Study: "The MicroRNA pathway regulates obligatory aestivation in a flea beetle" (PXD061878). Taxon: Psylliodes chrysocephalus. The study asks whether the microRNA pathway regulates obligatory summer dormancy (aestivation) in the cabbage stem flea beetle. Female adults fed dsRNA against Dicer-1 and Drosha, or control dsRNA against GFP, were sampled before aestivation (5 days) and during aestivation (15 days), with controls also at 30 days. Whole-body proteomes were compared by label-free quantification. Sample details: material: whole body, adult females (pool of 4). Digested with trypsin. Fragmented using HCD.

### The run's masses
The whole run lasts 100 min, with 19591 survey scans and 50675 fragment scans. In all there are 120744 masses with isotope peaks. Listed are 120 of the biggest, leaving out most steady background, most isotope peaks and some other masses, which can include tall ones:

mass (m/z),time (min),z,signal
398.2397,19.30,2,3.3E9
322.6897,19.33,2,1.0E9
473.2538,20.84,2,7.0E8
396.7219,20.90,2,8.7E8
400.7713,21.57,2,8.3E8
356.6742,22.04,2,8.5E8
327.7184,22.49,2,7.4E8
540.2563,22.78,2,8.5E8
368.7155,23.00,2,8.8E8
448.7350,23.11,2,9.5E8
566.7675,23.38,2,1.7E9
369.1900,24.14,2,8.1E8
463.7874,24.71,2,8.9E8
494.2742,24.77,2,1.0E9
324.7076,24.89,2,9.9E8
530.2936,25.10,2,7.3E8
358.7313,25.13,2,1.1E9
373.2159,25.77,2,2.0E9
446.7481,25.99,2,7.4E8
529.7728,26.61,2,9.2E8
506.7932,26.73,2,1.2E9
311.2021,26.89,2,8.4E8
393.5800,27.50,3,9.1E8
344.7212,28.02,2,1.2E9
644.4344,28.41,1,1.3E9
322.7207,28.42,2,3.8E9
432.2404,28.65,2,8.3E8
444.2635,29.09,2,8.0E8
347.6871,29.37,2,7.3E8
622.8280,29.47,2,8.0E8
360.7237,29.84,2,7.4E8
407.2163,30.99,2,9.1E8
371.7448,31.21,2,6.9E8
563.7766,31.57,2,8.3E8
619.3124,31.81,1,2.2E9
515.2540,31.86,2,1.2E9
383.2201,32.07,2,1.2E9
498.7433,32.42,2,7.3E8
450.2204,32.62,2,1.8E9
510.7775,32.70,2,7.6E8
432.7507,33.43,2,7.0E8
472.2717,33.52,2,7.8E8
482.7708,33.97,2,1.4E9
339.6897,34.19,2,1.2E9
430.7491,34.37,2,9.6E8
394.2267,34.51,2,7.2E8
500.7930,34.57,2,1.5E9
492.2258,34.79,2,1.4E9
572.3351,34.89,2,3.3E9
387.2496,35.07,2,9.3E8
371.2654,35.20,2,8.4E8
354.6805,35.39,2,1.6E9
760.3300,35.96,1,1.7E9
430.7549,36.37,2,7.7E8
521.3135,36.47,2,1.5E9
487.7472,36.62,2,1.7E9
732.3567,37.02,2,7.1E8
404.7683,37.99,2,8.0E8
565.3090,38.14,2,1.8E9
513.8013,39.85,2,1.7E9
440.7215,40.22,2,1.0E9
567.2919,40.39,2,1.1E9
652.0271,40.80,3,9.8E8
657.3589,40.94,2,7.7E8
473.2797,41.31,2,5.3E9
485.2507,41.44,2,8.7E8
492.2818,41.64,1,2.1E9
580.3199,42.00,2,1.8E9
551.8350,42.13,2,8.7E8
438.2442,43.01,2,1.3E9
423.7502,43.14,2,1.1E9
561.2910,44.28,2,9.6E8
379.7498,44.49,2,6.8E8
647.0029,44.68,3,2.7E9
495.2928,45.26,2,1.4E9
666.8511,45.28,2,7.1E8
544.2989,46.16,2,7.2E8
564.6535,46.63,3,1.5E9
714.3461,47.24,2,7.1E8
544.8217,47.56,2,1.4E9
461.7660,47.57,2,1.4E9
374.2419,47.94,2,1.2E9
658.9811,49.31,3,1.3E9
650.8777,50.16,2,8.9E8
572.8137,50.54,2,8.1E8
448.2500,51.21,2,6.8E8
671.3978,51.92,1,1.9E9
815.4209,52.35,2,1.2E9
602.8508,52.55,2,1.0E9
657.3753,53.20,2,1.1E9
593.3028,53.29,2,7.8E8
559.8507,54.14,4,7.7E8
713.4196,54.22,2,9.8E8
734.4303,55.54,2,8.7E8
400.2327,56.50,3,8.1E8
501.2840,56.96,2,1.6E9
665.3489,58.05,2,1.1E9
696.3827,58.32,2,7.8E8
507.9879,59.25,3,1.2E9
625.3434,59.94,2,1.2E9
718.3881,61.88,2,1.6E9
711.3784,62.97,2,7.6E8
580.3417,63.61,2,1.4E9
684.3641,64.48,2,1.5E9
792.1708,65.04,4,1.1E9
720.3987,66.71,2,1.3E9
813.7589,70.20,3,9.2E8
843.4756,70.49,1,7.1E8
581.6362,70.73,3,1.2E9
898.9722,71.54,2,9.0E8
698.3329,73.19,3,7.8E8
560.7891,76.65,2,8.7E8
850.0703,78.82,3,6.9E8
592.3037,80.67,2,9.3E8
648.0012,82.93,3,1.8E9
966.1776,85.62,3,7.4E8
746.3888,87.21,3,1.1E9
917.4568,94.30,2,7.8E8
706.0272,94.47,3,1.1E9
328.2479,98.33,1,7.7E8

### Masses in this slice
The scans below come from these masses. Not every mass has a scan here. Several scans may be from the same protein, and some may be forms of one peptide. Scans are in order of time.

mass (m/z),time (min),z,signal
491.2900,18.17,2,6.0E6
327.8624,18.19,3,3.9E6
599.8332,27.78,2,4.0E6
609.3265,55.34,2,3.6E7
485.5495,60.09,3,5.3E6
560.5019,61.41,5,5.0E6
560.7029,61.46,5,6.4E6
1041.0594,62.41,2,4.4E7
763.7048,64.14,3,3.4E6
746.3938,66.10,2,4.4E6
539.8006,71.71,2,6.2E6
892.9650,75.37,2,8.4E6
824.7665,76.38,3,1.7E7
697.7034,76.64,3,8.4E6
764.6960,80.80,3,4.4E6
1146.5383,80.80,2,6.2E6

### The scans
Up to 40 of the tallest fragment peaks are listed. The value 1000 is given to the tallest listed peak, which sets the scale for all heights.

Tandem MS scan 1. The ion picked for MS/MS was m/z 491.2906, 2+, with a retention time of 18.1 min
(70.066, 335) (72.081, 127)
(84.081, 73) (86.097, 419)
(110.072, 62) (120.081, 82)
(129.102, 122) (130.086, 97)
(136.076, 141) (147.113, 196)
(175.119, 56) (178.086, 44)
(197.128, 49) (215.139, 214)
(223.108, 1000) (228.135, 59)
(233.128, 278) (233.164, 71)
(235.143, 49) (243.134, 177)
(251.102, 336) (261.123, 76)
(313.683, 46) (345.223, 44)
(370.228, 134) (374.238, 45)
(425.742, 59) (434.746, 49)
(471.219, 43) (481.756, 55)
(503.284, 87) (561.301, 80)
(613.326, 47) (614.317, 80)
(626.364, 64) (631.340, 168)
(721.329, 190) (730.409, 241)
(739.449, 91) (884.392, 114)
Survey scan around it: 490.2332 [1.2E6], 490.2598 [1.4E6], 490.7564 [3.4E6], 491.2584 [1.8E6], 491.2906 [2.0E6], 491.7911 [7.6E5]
Annotation: [(147.113, "y1"), (626.364, "y5"), (313.683, "y5²⁺"), (739.449, "y6"), (370.228, "y6²⁺"), (434.746, "y7²⁺"), (243.134, "b2"), (129.102, "y1-H2O"), (130.086, "y1-NH3"), (425.742, "y7-H2O²⁺"), (215.139, "a2"), (84.081, "immonium K-NH3"), (86.097, "immonium L/I"), (110.072, "immonium H")]
Sequences that fit:
#1 LELHQTIK, almost certain

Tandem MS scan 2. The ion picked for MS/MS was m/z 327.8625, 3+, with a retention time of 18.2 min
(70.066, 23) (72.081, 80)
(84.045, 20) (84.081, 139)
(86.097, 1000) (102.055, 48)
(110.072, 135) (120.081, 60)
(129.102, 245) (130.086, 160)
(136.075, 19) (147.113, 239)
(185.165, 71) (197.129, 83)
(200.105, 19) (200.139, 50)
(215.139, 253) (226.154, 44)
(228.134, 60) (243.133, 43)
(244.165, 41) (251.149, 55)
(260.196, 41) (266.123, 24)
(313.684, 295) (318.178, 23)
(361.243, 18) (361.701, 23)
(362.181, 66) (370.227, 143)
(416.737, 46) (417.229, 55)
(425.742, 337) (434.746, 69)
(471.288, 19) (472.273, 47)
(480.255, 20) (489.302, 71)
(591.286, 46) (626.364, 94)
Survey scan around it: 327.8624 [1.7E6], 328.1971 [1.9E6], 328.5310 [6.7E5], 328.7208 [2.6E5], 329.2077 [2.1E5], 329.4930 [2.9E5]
Same neutral mass as scan 1, in a different charge state and at about the same time. Recurring here: scan 1's b2, y1, y5, y5²⁺, y6²⁺ and y7²⁺.
Annotation: [(147.113, "y1"), (260.196, "y2"), (361.243, "y3"), (489.302, "y4"), (626.364, "y5"), (313.684, "y5²⁺"), (370.227, "y6²⁺"), (434.746, "y7²⁺"), (243.133, "b2"), (129.102, "y1-H2O"), (130.086, "y1-NH3"), (471.288, "y4-H2O"), (472.273, "y4-NH3"), (425.742, "y7-H2O²⁺"), (215.139, "a2"), (251.149, "internal LH"), (266.123, "internal HQ"), (480.255, "internal LHQT"), (84.045, "immonium E-H2O"), (84.081, "immonium K-NH3"), (86.097, "immonium L/I"), (102.055, "immonium E"), (110.072, "immonium H")]
Sequences that fit:
#1 LELHQTIK, almost certain

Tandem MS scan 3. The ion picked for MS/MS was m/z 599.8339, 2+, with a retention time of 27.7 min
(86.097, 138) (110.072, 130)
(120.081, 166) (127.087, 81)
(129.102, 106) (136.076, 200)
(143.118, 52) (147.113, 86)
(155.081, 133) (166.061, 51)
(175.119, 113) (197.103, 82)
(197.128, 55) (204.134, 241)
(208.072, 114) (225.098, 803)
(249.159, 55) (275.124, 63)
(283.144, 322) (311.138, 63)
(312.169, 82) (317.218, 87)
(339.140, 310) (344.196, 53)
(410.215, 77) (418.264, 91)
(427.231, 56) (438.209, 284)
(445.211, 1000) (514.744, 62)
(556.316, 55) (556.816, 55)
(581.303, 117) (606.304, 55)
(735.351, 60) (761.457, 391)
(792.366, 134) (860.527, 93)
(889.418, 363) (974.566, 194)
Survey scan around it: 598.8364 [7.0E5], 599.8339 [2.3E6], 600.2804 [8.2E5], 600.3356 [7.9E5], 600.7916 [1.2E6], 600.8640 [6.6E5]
Annotation: [(147.113, "y1"), (204.134, "y2"), (317.218, "y3"), (418.264, "y4"), (761.457, "y7"), (860.527, "y8"), (974.566, "y9"), (556.316, "y10²⁺"), (225.098, "b2"), (339.140, "b3"), (438.209, "b4"), (129.102, "y1-H2O"), (197.103, "a2"), (410.215, "a4"), (197.128, "internal VP"), (344.196, "internal PVF"), (86.097, "immonium L/I"), (110.072, "immonium H"), (120.081, "immonium F"), (556.816, "y10²⁺ isotope")]
Sequences that fit:
#1 SHNVPVFTIGK, almost certain

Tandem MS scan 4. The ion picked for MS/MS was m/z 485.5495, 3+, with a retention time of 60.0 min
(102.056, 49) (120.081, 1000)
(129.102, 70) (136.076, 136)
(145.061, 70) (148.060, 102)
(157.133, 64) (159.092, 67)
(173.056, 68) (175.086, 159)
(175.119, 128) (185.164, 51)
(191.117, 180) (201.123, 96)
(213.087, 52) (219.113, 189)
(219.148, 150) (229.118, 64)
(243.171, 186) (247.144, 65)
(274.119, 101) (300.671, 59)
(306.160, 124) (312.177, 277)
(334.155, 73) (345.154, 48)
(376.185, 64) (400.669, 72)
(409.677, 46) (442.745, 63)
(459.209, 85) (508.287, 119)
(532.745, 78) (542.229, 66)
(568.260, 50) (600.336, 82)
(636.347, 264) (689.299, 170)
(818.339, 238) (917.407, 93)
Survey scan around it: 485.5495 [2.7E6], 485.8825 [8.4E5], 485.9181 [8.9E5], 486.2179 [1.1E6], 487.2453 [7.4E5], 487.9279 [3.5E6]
Annotation: [(175.119, "y1"), (312.177, "y2"), (542.229, "y4"), (689.299, "y5"), (345.154, "y5²⁺"), (818.339, "y6"), (409.677, "y6²⁺"), (917.407, "y7"), (459.209, "y7²⁺"), (532.745, "y8²⁺"), (568.260, "y9²⁺"), (173.056, "b2"), (400.669, "y6-H2O²⁺"), (145.061, "a2"), (191.117, "internal FA-CO"), (201.123, "internal VE-CO"), (219.113, "internal FA"), (219.148, "internal FV-CO"), (229.118, "internal VE"), (247.144, "internal FV"), (376.185, "internal FVE"), (102.056, "immonium E"), (120.081, "immonium F")]
Sequences that fit:
#1 N[+0.9840]GFAFVEFDDHR, almost certain

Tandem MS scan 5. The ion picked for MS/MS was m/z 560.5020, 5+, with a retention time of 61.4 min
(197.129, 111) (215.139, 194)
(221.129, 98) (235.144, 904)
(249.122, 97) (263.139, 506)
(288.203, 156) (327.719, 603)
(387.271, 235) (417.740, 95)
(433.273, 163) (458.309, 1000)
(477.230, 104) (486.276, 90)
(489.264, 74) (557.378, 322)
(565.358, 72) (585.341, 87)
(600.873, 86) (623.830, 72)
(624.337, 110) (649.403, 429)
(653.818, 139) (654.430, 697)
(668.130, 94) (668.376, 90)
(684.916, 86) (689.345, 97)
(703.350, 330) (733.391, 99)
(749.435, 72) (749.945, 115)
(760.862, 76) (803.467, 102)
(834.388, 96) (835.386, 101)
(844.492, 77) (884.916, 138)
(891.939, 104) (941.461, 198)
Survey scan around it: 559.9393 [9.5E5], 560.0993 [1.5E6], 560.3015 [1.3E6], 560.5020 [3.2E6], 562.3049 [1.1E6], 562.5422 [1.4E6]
Annotation: [(288.203, "y2"), (387.271, "y3"), (458.309, "y4"), (557.378, "y5"), (654.430, "y6"), (327.719, "y6²⁺"), (263.139, "b2"), (624.337, "b5"), (235.144, "a2"), (197.129, "internal VP"), (215.139, "internal LT"), (221.129, "internal TF-CO"), (249.122, "internal TF")]
Sequences that fit:
#1 YVLTFDPDDDKHIKDELVPVAVIR selected as M+1, highly likely

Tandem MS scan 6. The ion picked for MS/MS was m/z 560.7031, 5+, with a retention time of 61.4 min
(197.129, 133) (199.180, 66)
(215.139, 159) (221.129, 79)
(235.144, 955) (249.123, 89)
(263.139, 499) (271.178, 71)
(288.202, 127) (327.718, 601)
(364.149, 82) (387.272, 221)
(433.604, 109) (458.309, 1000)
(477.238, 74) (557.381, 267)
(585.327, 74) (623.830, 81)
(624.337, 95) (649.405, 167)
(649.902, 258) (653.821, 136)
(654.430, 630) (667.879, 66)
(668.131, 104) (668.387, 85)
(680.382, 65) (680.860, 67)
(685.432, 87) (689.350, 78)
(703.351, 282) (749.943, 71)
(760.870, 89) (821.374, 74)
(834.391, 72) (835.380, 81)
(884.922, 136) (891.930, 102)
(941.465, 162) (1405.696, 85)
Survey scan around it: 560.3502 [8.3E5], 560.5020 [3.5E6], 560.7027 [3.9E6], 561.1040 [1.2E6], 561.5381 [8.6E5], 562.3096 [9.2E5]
Annotation: [(288.202, "y2"), (387.272, "y3"), (458.309, "y4"), (557.381, "y5"), (654.430, "y6"), (327.718, "y6²⁺"), (263.139, "b2"), (624.337, "b5"), (271.178, "y2-NH3"), (235.144, "a2"), (197.129, "internal VP"), (215.139, "internal LT"), (221.129, "internal TF-CO"), (249.123, "internal TF"), (364.149, "internal TFD"), (477.238, "internal LTFD")]
Sequences that fit:
#1 YVLTFDPDDDKHIKDELVPVAVIR selected as M+2, highly likely

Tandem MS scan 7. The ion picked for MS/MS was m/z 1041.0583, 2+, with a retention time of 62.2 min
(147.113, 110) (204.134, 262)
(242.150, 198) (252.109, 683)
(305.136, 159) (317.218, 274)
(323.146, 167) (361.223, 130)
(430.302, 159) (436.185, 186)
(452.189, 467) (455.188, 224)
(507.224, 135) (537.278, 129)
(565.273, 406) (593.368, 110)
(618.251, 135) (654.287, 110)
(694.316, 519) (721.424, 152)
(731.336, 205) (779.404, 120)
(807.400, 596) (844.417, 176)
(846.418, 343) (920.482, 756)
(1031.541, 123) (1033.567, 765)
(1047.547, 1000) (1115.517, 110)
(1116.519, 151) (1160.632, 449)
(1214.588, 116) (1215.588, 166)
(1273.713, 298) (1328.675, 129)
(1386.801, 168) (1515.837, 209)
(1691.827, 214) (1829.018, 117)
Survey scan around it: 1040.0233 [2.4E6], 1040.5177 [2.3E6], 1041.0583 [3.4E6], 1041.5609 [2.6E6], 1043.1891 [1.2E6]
Annotation: none
Sequences that fit: not identified
Several fragments fit a peptide of similar m/z: HNAEIEIILPNDQYLLGK [z=2] - y1 147.113, y2 204.134, b2 252.109, y3 317.218, b3 323.146, y4 430.302, b4 452.189, b5 565.273, y5 593.368, b6 694.316, y6 721.424, b7 807.400, b8 920.482, b9 1033.567, y9 1047.547, y10 1160.632, y11 1273.713, y12 1386.801, y13 1515.837

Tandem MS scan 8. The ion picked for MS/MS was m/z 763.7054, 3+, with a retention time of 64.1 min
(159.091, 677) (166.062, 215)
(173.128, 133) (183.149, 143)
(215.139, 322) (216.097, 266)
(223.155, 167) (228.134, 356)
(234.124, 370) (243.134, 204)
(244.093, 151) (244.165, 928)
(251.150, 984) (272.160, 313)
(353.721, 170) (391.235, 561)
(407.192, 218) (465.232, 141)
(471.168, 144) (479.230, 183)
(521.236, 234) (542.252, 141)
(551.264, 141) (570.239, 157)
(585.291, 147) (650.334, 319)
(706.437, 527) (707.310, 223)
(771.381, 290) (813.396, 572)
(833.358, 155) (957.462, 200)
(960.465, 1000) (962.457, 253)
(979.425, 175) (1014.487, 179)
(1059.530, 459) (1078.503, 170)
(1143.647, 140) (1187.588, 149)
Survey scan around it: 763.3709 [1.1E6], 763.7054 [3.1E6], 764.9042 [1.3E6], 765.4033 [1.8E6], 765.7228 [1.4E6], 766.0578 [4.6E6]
Annotation: [(244.165, "y2"), (391.235, "y3"), (650.334, "y5"), (813.396, "y6"), (960.465, "y7"), (1059.530, "y8"), (1187.588, "y9"), (251.150, "b2"), (771.381, "b8"), (957.462, "b9"), (479.230, "b9²⁺"), (1014.487, "b10"), (551.264, "b11²⁺"), (962.457, "y17-NH3²⁺"), (542.252, "b11-H2O²⁺"), (223.155, "a2"), (216.097, "internal SQ"), (228.134, "internal QV"), (407.192, "internal PPPD"), (471.168, "internal FYC[+57.0215]"), (521.236, "internal PPPDGG"), (570.239, "internal VFYC[+57.0215]"), (159.091, "immonium W")]
Sequences that fit:
#1 LHPPPDGGWGSQVFYC[+57.0215]VFPK selected as M+1, almost certain

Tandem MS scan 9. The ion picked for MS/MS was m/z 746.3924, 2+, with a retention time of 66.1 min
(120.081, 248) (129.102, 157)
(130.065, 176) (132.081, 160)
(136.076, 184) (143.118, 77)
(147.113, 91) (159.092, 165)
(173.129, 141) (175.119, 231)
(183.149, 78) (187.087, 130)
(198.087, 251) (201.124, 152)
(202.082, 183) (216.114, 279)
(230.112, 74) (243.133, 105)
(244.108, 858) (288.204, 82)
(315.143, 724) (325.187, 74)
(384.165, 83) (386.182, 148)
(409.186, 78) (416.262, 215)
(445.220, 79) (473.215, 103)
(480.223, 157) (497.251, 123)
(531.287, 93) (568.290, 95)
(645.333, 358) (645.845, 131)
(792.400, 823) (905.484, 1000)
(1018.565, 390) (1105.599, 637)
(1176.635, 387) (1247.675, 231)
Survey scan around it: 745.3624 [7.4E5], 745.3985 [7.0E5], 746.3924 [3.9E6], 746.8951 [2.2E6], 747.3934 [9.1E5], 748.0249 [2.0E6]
Annotation: [(175.119, "y1"), (288.204, "y2"), (416.262, "y3"), (531.287, "y4"), (645.333, "y5"), (792.400, "y6"), (905.484, "y7"), (1018.565, "y8"), (1105.599, "y9"), (1176.635, "y10"), (1247.675, "y11"), (244.108, "b2"), (315.143, "b3"), (386.182, "b4"), (473.215, "b5"), (568.290, "b6-H2O"), (216.114, "a2"), (445.220, "a5"), (173.129, "internal SI-CO"), (201.124, "internal SI"), (230.112, "internal AAS"), (120.081, "immonium F"), (159.092, "immonium W")]
Sequences that fit:
#1 GWAASIIFNDQIR selected as M+1, almost certain

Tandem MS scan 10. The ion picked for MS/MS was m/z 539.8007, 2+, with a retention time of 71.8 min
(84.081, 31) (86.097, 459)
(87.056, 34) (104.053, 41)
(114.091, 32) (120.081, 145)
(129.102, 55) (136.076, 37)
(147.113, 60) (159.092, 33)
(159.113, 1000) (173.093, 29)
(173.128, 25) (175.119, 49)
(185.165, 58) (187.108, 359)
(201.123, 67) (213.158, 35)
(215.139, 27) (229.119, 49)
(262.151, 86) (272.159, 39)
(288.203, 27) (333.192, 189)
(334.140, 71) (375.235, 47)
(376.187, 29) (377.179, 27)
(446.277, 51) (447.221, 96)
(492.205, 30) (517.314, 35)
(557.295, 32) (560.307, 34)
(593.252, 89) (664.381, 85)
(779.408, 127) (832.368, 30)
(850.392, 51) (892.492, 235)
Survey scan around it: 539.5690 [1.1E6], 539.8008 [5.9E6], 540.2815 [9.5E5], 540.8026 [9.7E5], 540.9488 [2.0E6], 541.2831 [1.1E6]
Annotation: [(147.113, "y1"), (333.192, "y2"), (446.277, "y3"), (517.314, "y4"), (664.381, "y5"), (779.408, "y6"), (892.492, "y7"), (187.108, "b2"), (129.102, "y1-H2O"), (159.113, "a2"), (185.165, "internal VL-CO"), (201.123, "internal LD-CO"), (213.158, "internal VL"), (229.119, "internal LD"), (334.140, "internal DFA"), (376.187, "internal LDF"), (447.221, "internal LDFA"), (84.081, "immonium K-NH3"), (86.097, "immonium L/I"), (120.081, "immonium F"), (159.092, "immonium W")]
Sequences that fit:
#1 SVLDFALWK, almost certain
Further peaks fit a co-eluting peptide: DGLTAVIVGTVTDDSR [z=3] - y1 175.119, y2 262.151, y3 377.179, y4 492.205, b6 557.295, y5 593.252, y8 850.392

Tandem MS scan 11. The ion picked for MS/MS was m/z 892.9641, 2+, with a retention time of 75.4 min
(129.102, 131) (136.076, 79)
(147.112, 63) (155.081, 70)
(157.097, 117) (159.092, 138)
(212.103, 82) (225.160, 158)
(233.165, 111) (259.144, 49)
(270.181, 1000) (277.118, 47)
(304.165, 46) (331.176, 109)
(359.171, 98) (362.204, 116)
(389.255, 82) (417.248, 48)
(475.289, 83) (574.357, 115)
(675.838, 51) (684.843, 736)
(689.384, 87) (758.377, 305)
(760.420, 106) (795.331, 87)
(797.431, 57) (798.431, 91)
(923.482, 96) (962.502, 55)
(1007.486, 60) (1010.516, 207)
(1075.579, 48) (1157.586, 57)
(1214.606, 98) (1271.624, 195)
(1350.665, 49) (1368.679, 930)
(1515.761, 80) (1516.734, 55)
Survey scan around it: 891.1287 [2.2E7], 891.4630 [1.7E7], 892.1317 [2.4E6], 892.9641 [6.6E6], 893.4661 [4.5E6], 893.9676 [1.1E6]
Annotation: [(147.112, "y1"), (362.204, "y4"), (475.289, "y5"), (574.357, "y6"), (689.384, "y7"), (760.420, "y8"), (923.482, "y9"), (1010.516, "y10"), (1157.586, "y11"), (1214.606, "y12"), (1271.624, "y13"), (1368.679, "y14"), (684.843, "y14²⁺"), (1515.761, "y15"), (758.377, "y15²⁺"), (157.097, "b2"), (270.181, "b3"), (417.248, "b4"), (1350.665, "y14-H2O"), (675.838, "y14-H2O²⁺"), (129.102, "a2"), (389.255, "a4"), (155.081, "internal PG"), (212.103, "internal PGG"), (359.171, "internal FPGG"), (136.076, "immonium Y")]
Sequences that fit:
#1 GVIFPGGFSYADVLGSAK, almost certain

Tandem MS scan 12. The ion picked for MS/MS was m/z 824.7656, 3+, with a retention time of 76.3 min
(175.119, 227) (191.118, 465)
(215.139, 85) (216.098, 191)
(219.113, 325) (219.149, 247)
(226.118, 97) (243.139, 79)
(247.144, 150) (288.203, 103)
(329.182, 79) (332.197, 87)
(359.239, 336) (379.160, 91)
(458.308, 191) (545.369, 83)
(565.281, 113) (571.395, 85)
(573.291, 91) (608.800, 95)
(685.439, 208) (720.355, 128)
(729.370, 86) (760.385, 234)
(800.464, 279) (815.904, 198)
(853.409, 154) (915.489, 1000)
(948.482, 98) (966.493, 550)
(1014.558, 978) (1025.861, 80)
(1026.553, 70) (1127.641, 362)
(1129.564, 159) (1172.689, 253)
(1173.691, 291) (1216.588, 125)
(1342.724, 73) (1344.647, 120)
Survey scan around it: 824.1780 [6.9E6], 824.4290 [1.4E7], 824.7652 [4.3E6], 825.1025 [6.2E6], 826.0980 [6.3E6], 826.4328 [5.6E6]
Annotation: [(175.119, "y1"), (288.203, "y2"), (359.239, "y3"), (458.308, "y4"), (571.395, "y5"), (685.439, "y6"), (800.464, "y7"), (915.489, "y8"), (1014.558, "y9"), (1127.641, "y10"), (1342.724, "y12"), (247.144, "b2"), (853.409, "b7"), (966.493, "b8"), (1129.564, "b9"), (565.281, "b9²⁺"), (1216.588, "b10"), (608.800, "b10²⁺"), (1344.647, "b11"), (729.370, "b12²⁺"), (948.482, "b8-H2O"), (219.149, "a2"), (215.139, "internal TI"), (216.098, "internal SQ"), (329.182, "internal SQL"), (379.160, "internal YSQ")]
Sequences that fit:
#1 FVFKDDTIYSQLVDDNLVALR selected as M+1, almost certain

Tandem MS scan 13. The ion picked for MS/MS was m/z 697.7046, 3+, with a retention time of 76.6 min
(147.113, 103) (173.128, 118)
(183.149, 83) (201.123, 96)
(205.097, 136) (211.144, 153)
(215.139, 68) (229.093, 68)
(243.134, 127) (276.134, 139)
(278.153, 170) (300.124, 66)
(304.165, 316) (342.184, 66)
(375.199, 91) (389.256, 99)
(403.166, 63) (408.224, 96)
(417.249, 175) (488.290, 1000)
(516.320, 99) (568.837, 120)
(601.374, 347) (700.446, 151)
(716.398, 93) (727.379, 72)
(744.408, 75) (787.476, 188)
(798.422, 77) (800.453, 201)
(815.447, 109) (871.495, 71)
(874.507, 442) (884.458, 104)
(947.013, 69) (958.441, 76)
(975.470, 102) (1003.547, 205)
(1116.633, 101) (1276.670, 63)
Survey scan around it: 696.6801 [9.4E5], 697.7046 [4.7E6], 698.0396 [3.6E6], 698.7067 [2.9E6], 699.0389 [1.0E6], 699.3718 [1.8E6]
Annotation: [(147.113, "y1"), (278.153, "y2"), (488.290, "y4"), (601.374, "y5"), (700.446, "y6"), (787.476, "y7"), (874.507, "y8"), (1003.547, "y9"), (1116.633, "y10"), (1276.670, "y11"), (205.097, "b2"), (304.165, "b3"), (417.249, "b4"), (516.320, "b5"), (744.408, "b7"), (815.447, "b8"), (975.470, "b9"), (727.379, "b7-NH3"), (798.422, "b8-NH3"), (958.441, "b9-NH3"), (389.256, "a4"), (183.149, "internal LP-CO"), (211.144, "internal LP"), (215.139, "internal LE-CO"), (229.093, "internal NN"), (243.134, "internal LE"), (342.184, "internal PLM"), (403.166, "internal C[+57.0215]LE")]
Sequences that fit:
#1 FGVIVNNAC[+57.0215]LESSVLPLMK, almost certain

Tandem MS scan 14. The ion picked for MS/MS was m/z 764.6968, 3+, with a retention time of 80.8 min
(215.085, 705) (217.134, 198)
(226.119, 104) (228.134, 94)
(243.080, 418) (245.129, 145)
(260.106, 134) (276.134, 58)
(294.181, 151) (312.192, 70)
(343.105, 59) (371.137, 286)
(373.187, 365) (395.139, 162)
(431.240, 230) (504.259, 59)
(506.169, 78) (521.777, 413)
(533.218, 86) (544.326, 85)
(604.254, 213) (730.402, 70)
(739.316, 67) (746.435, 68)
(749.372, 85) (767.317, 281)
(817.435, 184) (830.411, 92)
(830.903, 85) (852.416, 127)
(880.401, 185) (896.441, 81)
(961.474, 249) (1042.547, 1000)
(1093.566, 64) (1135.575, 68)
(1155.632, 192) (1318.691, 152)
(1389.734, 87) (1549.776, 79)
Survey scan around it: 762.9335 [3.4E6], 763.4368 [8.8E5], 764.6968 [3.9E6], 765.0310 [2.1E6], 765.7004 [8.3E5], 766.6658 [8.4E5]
Annotation: [(294.181, "y2"), (431.240, "y3"), (544.326, "y4"), (730.402, "y5"), (817.435, "y6"), (1042.547, "y8"), (521.777, "y8²⁺"), (1155.632, "y9"), (1318.691, "y10"), (1389.734, "y11"), (961.474, "y15²⁺"), (243.080, "b2"), (371.137, "b3"), (830.411, "y13-H2O²⁺"), (830.903, "y13-NH3²⁺"), (215.085, "a2"), (217.134, "internal PF-CO"), (226.119, "internal QP"), (228.134, "internal VQ"), (245.129, "internal PF"), (276.134, "internal FQ"), (373.187, "internal QPF"), (395.139, "internal C[+57.0215]AY"), (533.218, "internal PFQC[+57.0215]"), (604.254, "internal PFQC[+57.0215]A"), (749.372, "internal PQSWIH"), (767.317, "internal PFQC[+57.0215]AY")]
Sequences that fit:
#1 C[+39.9949]VQPFQC[+57.0215]AYLPQSWIHFK, more likely than not

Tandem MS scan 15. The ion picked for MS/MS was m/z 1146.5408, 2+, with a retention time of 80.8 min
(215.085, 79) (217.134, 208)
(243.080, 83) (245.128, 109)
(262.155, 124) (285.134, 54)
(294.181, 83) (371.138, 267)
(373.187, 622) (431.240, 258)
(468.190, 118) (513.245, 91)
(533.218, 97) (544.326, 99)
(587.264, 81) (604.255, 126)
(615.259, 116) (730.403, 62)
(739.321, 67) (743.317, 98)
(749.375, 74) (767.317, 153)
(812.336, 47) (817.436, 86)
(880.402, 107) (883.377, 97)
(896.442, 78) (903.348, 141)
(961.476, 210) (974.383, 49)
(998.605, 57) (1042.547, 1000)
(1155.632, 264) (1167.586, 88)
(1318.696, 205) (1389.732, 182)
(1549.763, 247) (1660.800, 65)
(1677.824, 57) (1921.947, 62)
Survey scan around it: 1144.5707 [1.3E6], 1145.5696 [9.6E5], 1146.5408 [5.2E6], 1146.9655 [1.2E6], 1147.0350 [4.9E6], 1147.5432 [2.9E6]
Annotation: [(294.181, "y2"), (431.240, "y3"), (544.326, "y4"), (730.403, "y5"), (817.436, "y6"), (1042.547, "y8"), (1155.632, "y9"), (1318.696, "y10"), (1389.732, "y11"), (1549.763, "y12"), (1677.824, "y13"), (1921.947, "y15"), (961.476, "y15²⁺"), (243.080, "b2"), (371.138, "b3"), (468.190, "b4"), (615.259, "b5"), (743.317, "b6"), (903.348, "b7"), (974.383, "b8"), (1660.800, "y13-NH3"), (215.085, "a2"), (587.264, "a5"), (217.134, "internal PF-CO"), (245.128, "internal PF"), (285.134, "internal HF"), (373.187, "internal QPF"), (533.218, "internal PFQC[+57.0215]"), (604.255, "internal PFQC[+57.0215]A"), (749.375, "internal PQSWIH"), (767.317, "internal PFQC[+57.0215]AY")]
Sequences that fit:
#1 C[+39.9949]VQPFQC[+57.0215]AYLPQSWIHFK, more likely than not

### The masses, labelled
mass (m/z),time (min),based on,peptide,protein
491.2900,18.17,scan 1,LELHQTIK,Phosphoribosylformylglycinamidine synthase (A0A9P0CKA6)
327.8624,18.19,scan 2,LELHQTIK,Phosphoribosylformylglycinamidine synthase (A0A9P0CKA6)
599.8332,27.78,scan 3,SHNVPVFTIGK,Phosphoribosylformylglycinamidine synthase (A0A9P0CKA6)
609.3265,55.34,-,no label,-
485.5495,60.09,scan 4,N[+0.9840]GFAFVEFDDHR,RRM domain-containing protein (A0A9P0CPG9)
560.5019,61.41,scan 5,YVLTFDPDDDKHIKDELVPVAVIR selected as M+1,Phosphoribosylformylglycinamidine synthase (A0A9P0CKA6)
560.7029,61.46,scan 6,YVLTFDPDDDKHIKDELVPVAVIR selected as M+2,Phosphoribosylformylglycinamidine synthase (A0A9P0CKA6)
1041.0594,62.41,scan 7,no label,-
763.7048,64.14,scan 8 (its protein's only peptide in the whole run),LHPPPDGGWGSQVFYC[+57.0215]VFPK selected as M+1,TAR DNA-binding protein 43 (A0A9P0G9W1) (rests on one peptide)
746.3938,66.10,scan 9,GWAASIIFNDQIR selected as M+1,Phosphoribosylformylglycinamidine synthase (A0A9P0CKA6)
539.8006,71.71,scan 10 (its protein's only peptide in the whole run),SVLDFALWK,cysteine--tRNA ligase (A0A9P0CWU5) (rests on one peptide)
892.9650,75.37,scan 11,GVIFPGGFSYADVLGSAK,Phosphoribosylformylglycinamidine synthase (A0A9P0CKA6)
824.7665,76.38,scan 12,FVFKDDTIYSQLVDDNLVALR selected as M+1,Phosphoribosylformylglycinamidine synthase (A0A9P0CKA6)
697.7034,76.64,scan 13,FGVIVNNAC[+57.0215]LESSVLPLMK,Phosphoribosylformylglycinamidine synthase (A0A9P0CKA6)
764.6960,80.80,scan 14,C[+39.9949]VQPFQC[+57.0215]AYLPQSWIHFK (uncertain),"Phosphoribosylformylglycinamidine synthase (A0A9P0CKA6), if the peptide is right"
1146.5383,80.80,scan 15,C[+39.9949]VQPFQC[+57.0215]AYLPQSWIHFK (uncertain),"Phosphoribosylformylglycinamidine synthase (A0A9P0CKA6), if the peptide is right"

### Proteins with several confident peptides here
- Scans 1, 2, 3, 5, 6, 9, 11, 12 and 13: 7 peptides of Phosphoribosylformylglycinamidine synthase (PSYICH_LOCUS4758, A0A9P0CKA6). These scans cover residues 685-695, 705-723, 732-739, 757-780, 821-851 and 939-959 of its 1044 residues. Scans 14 and 15 may belong here too.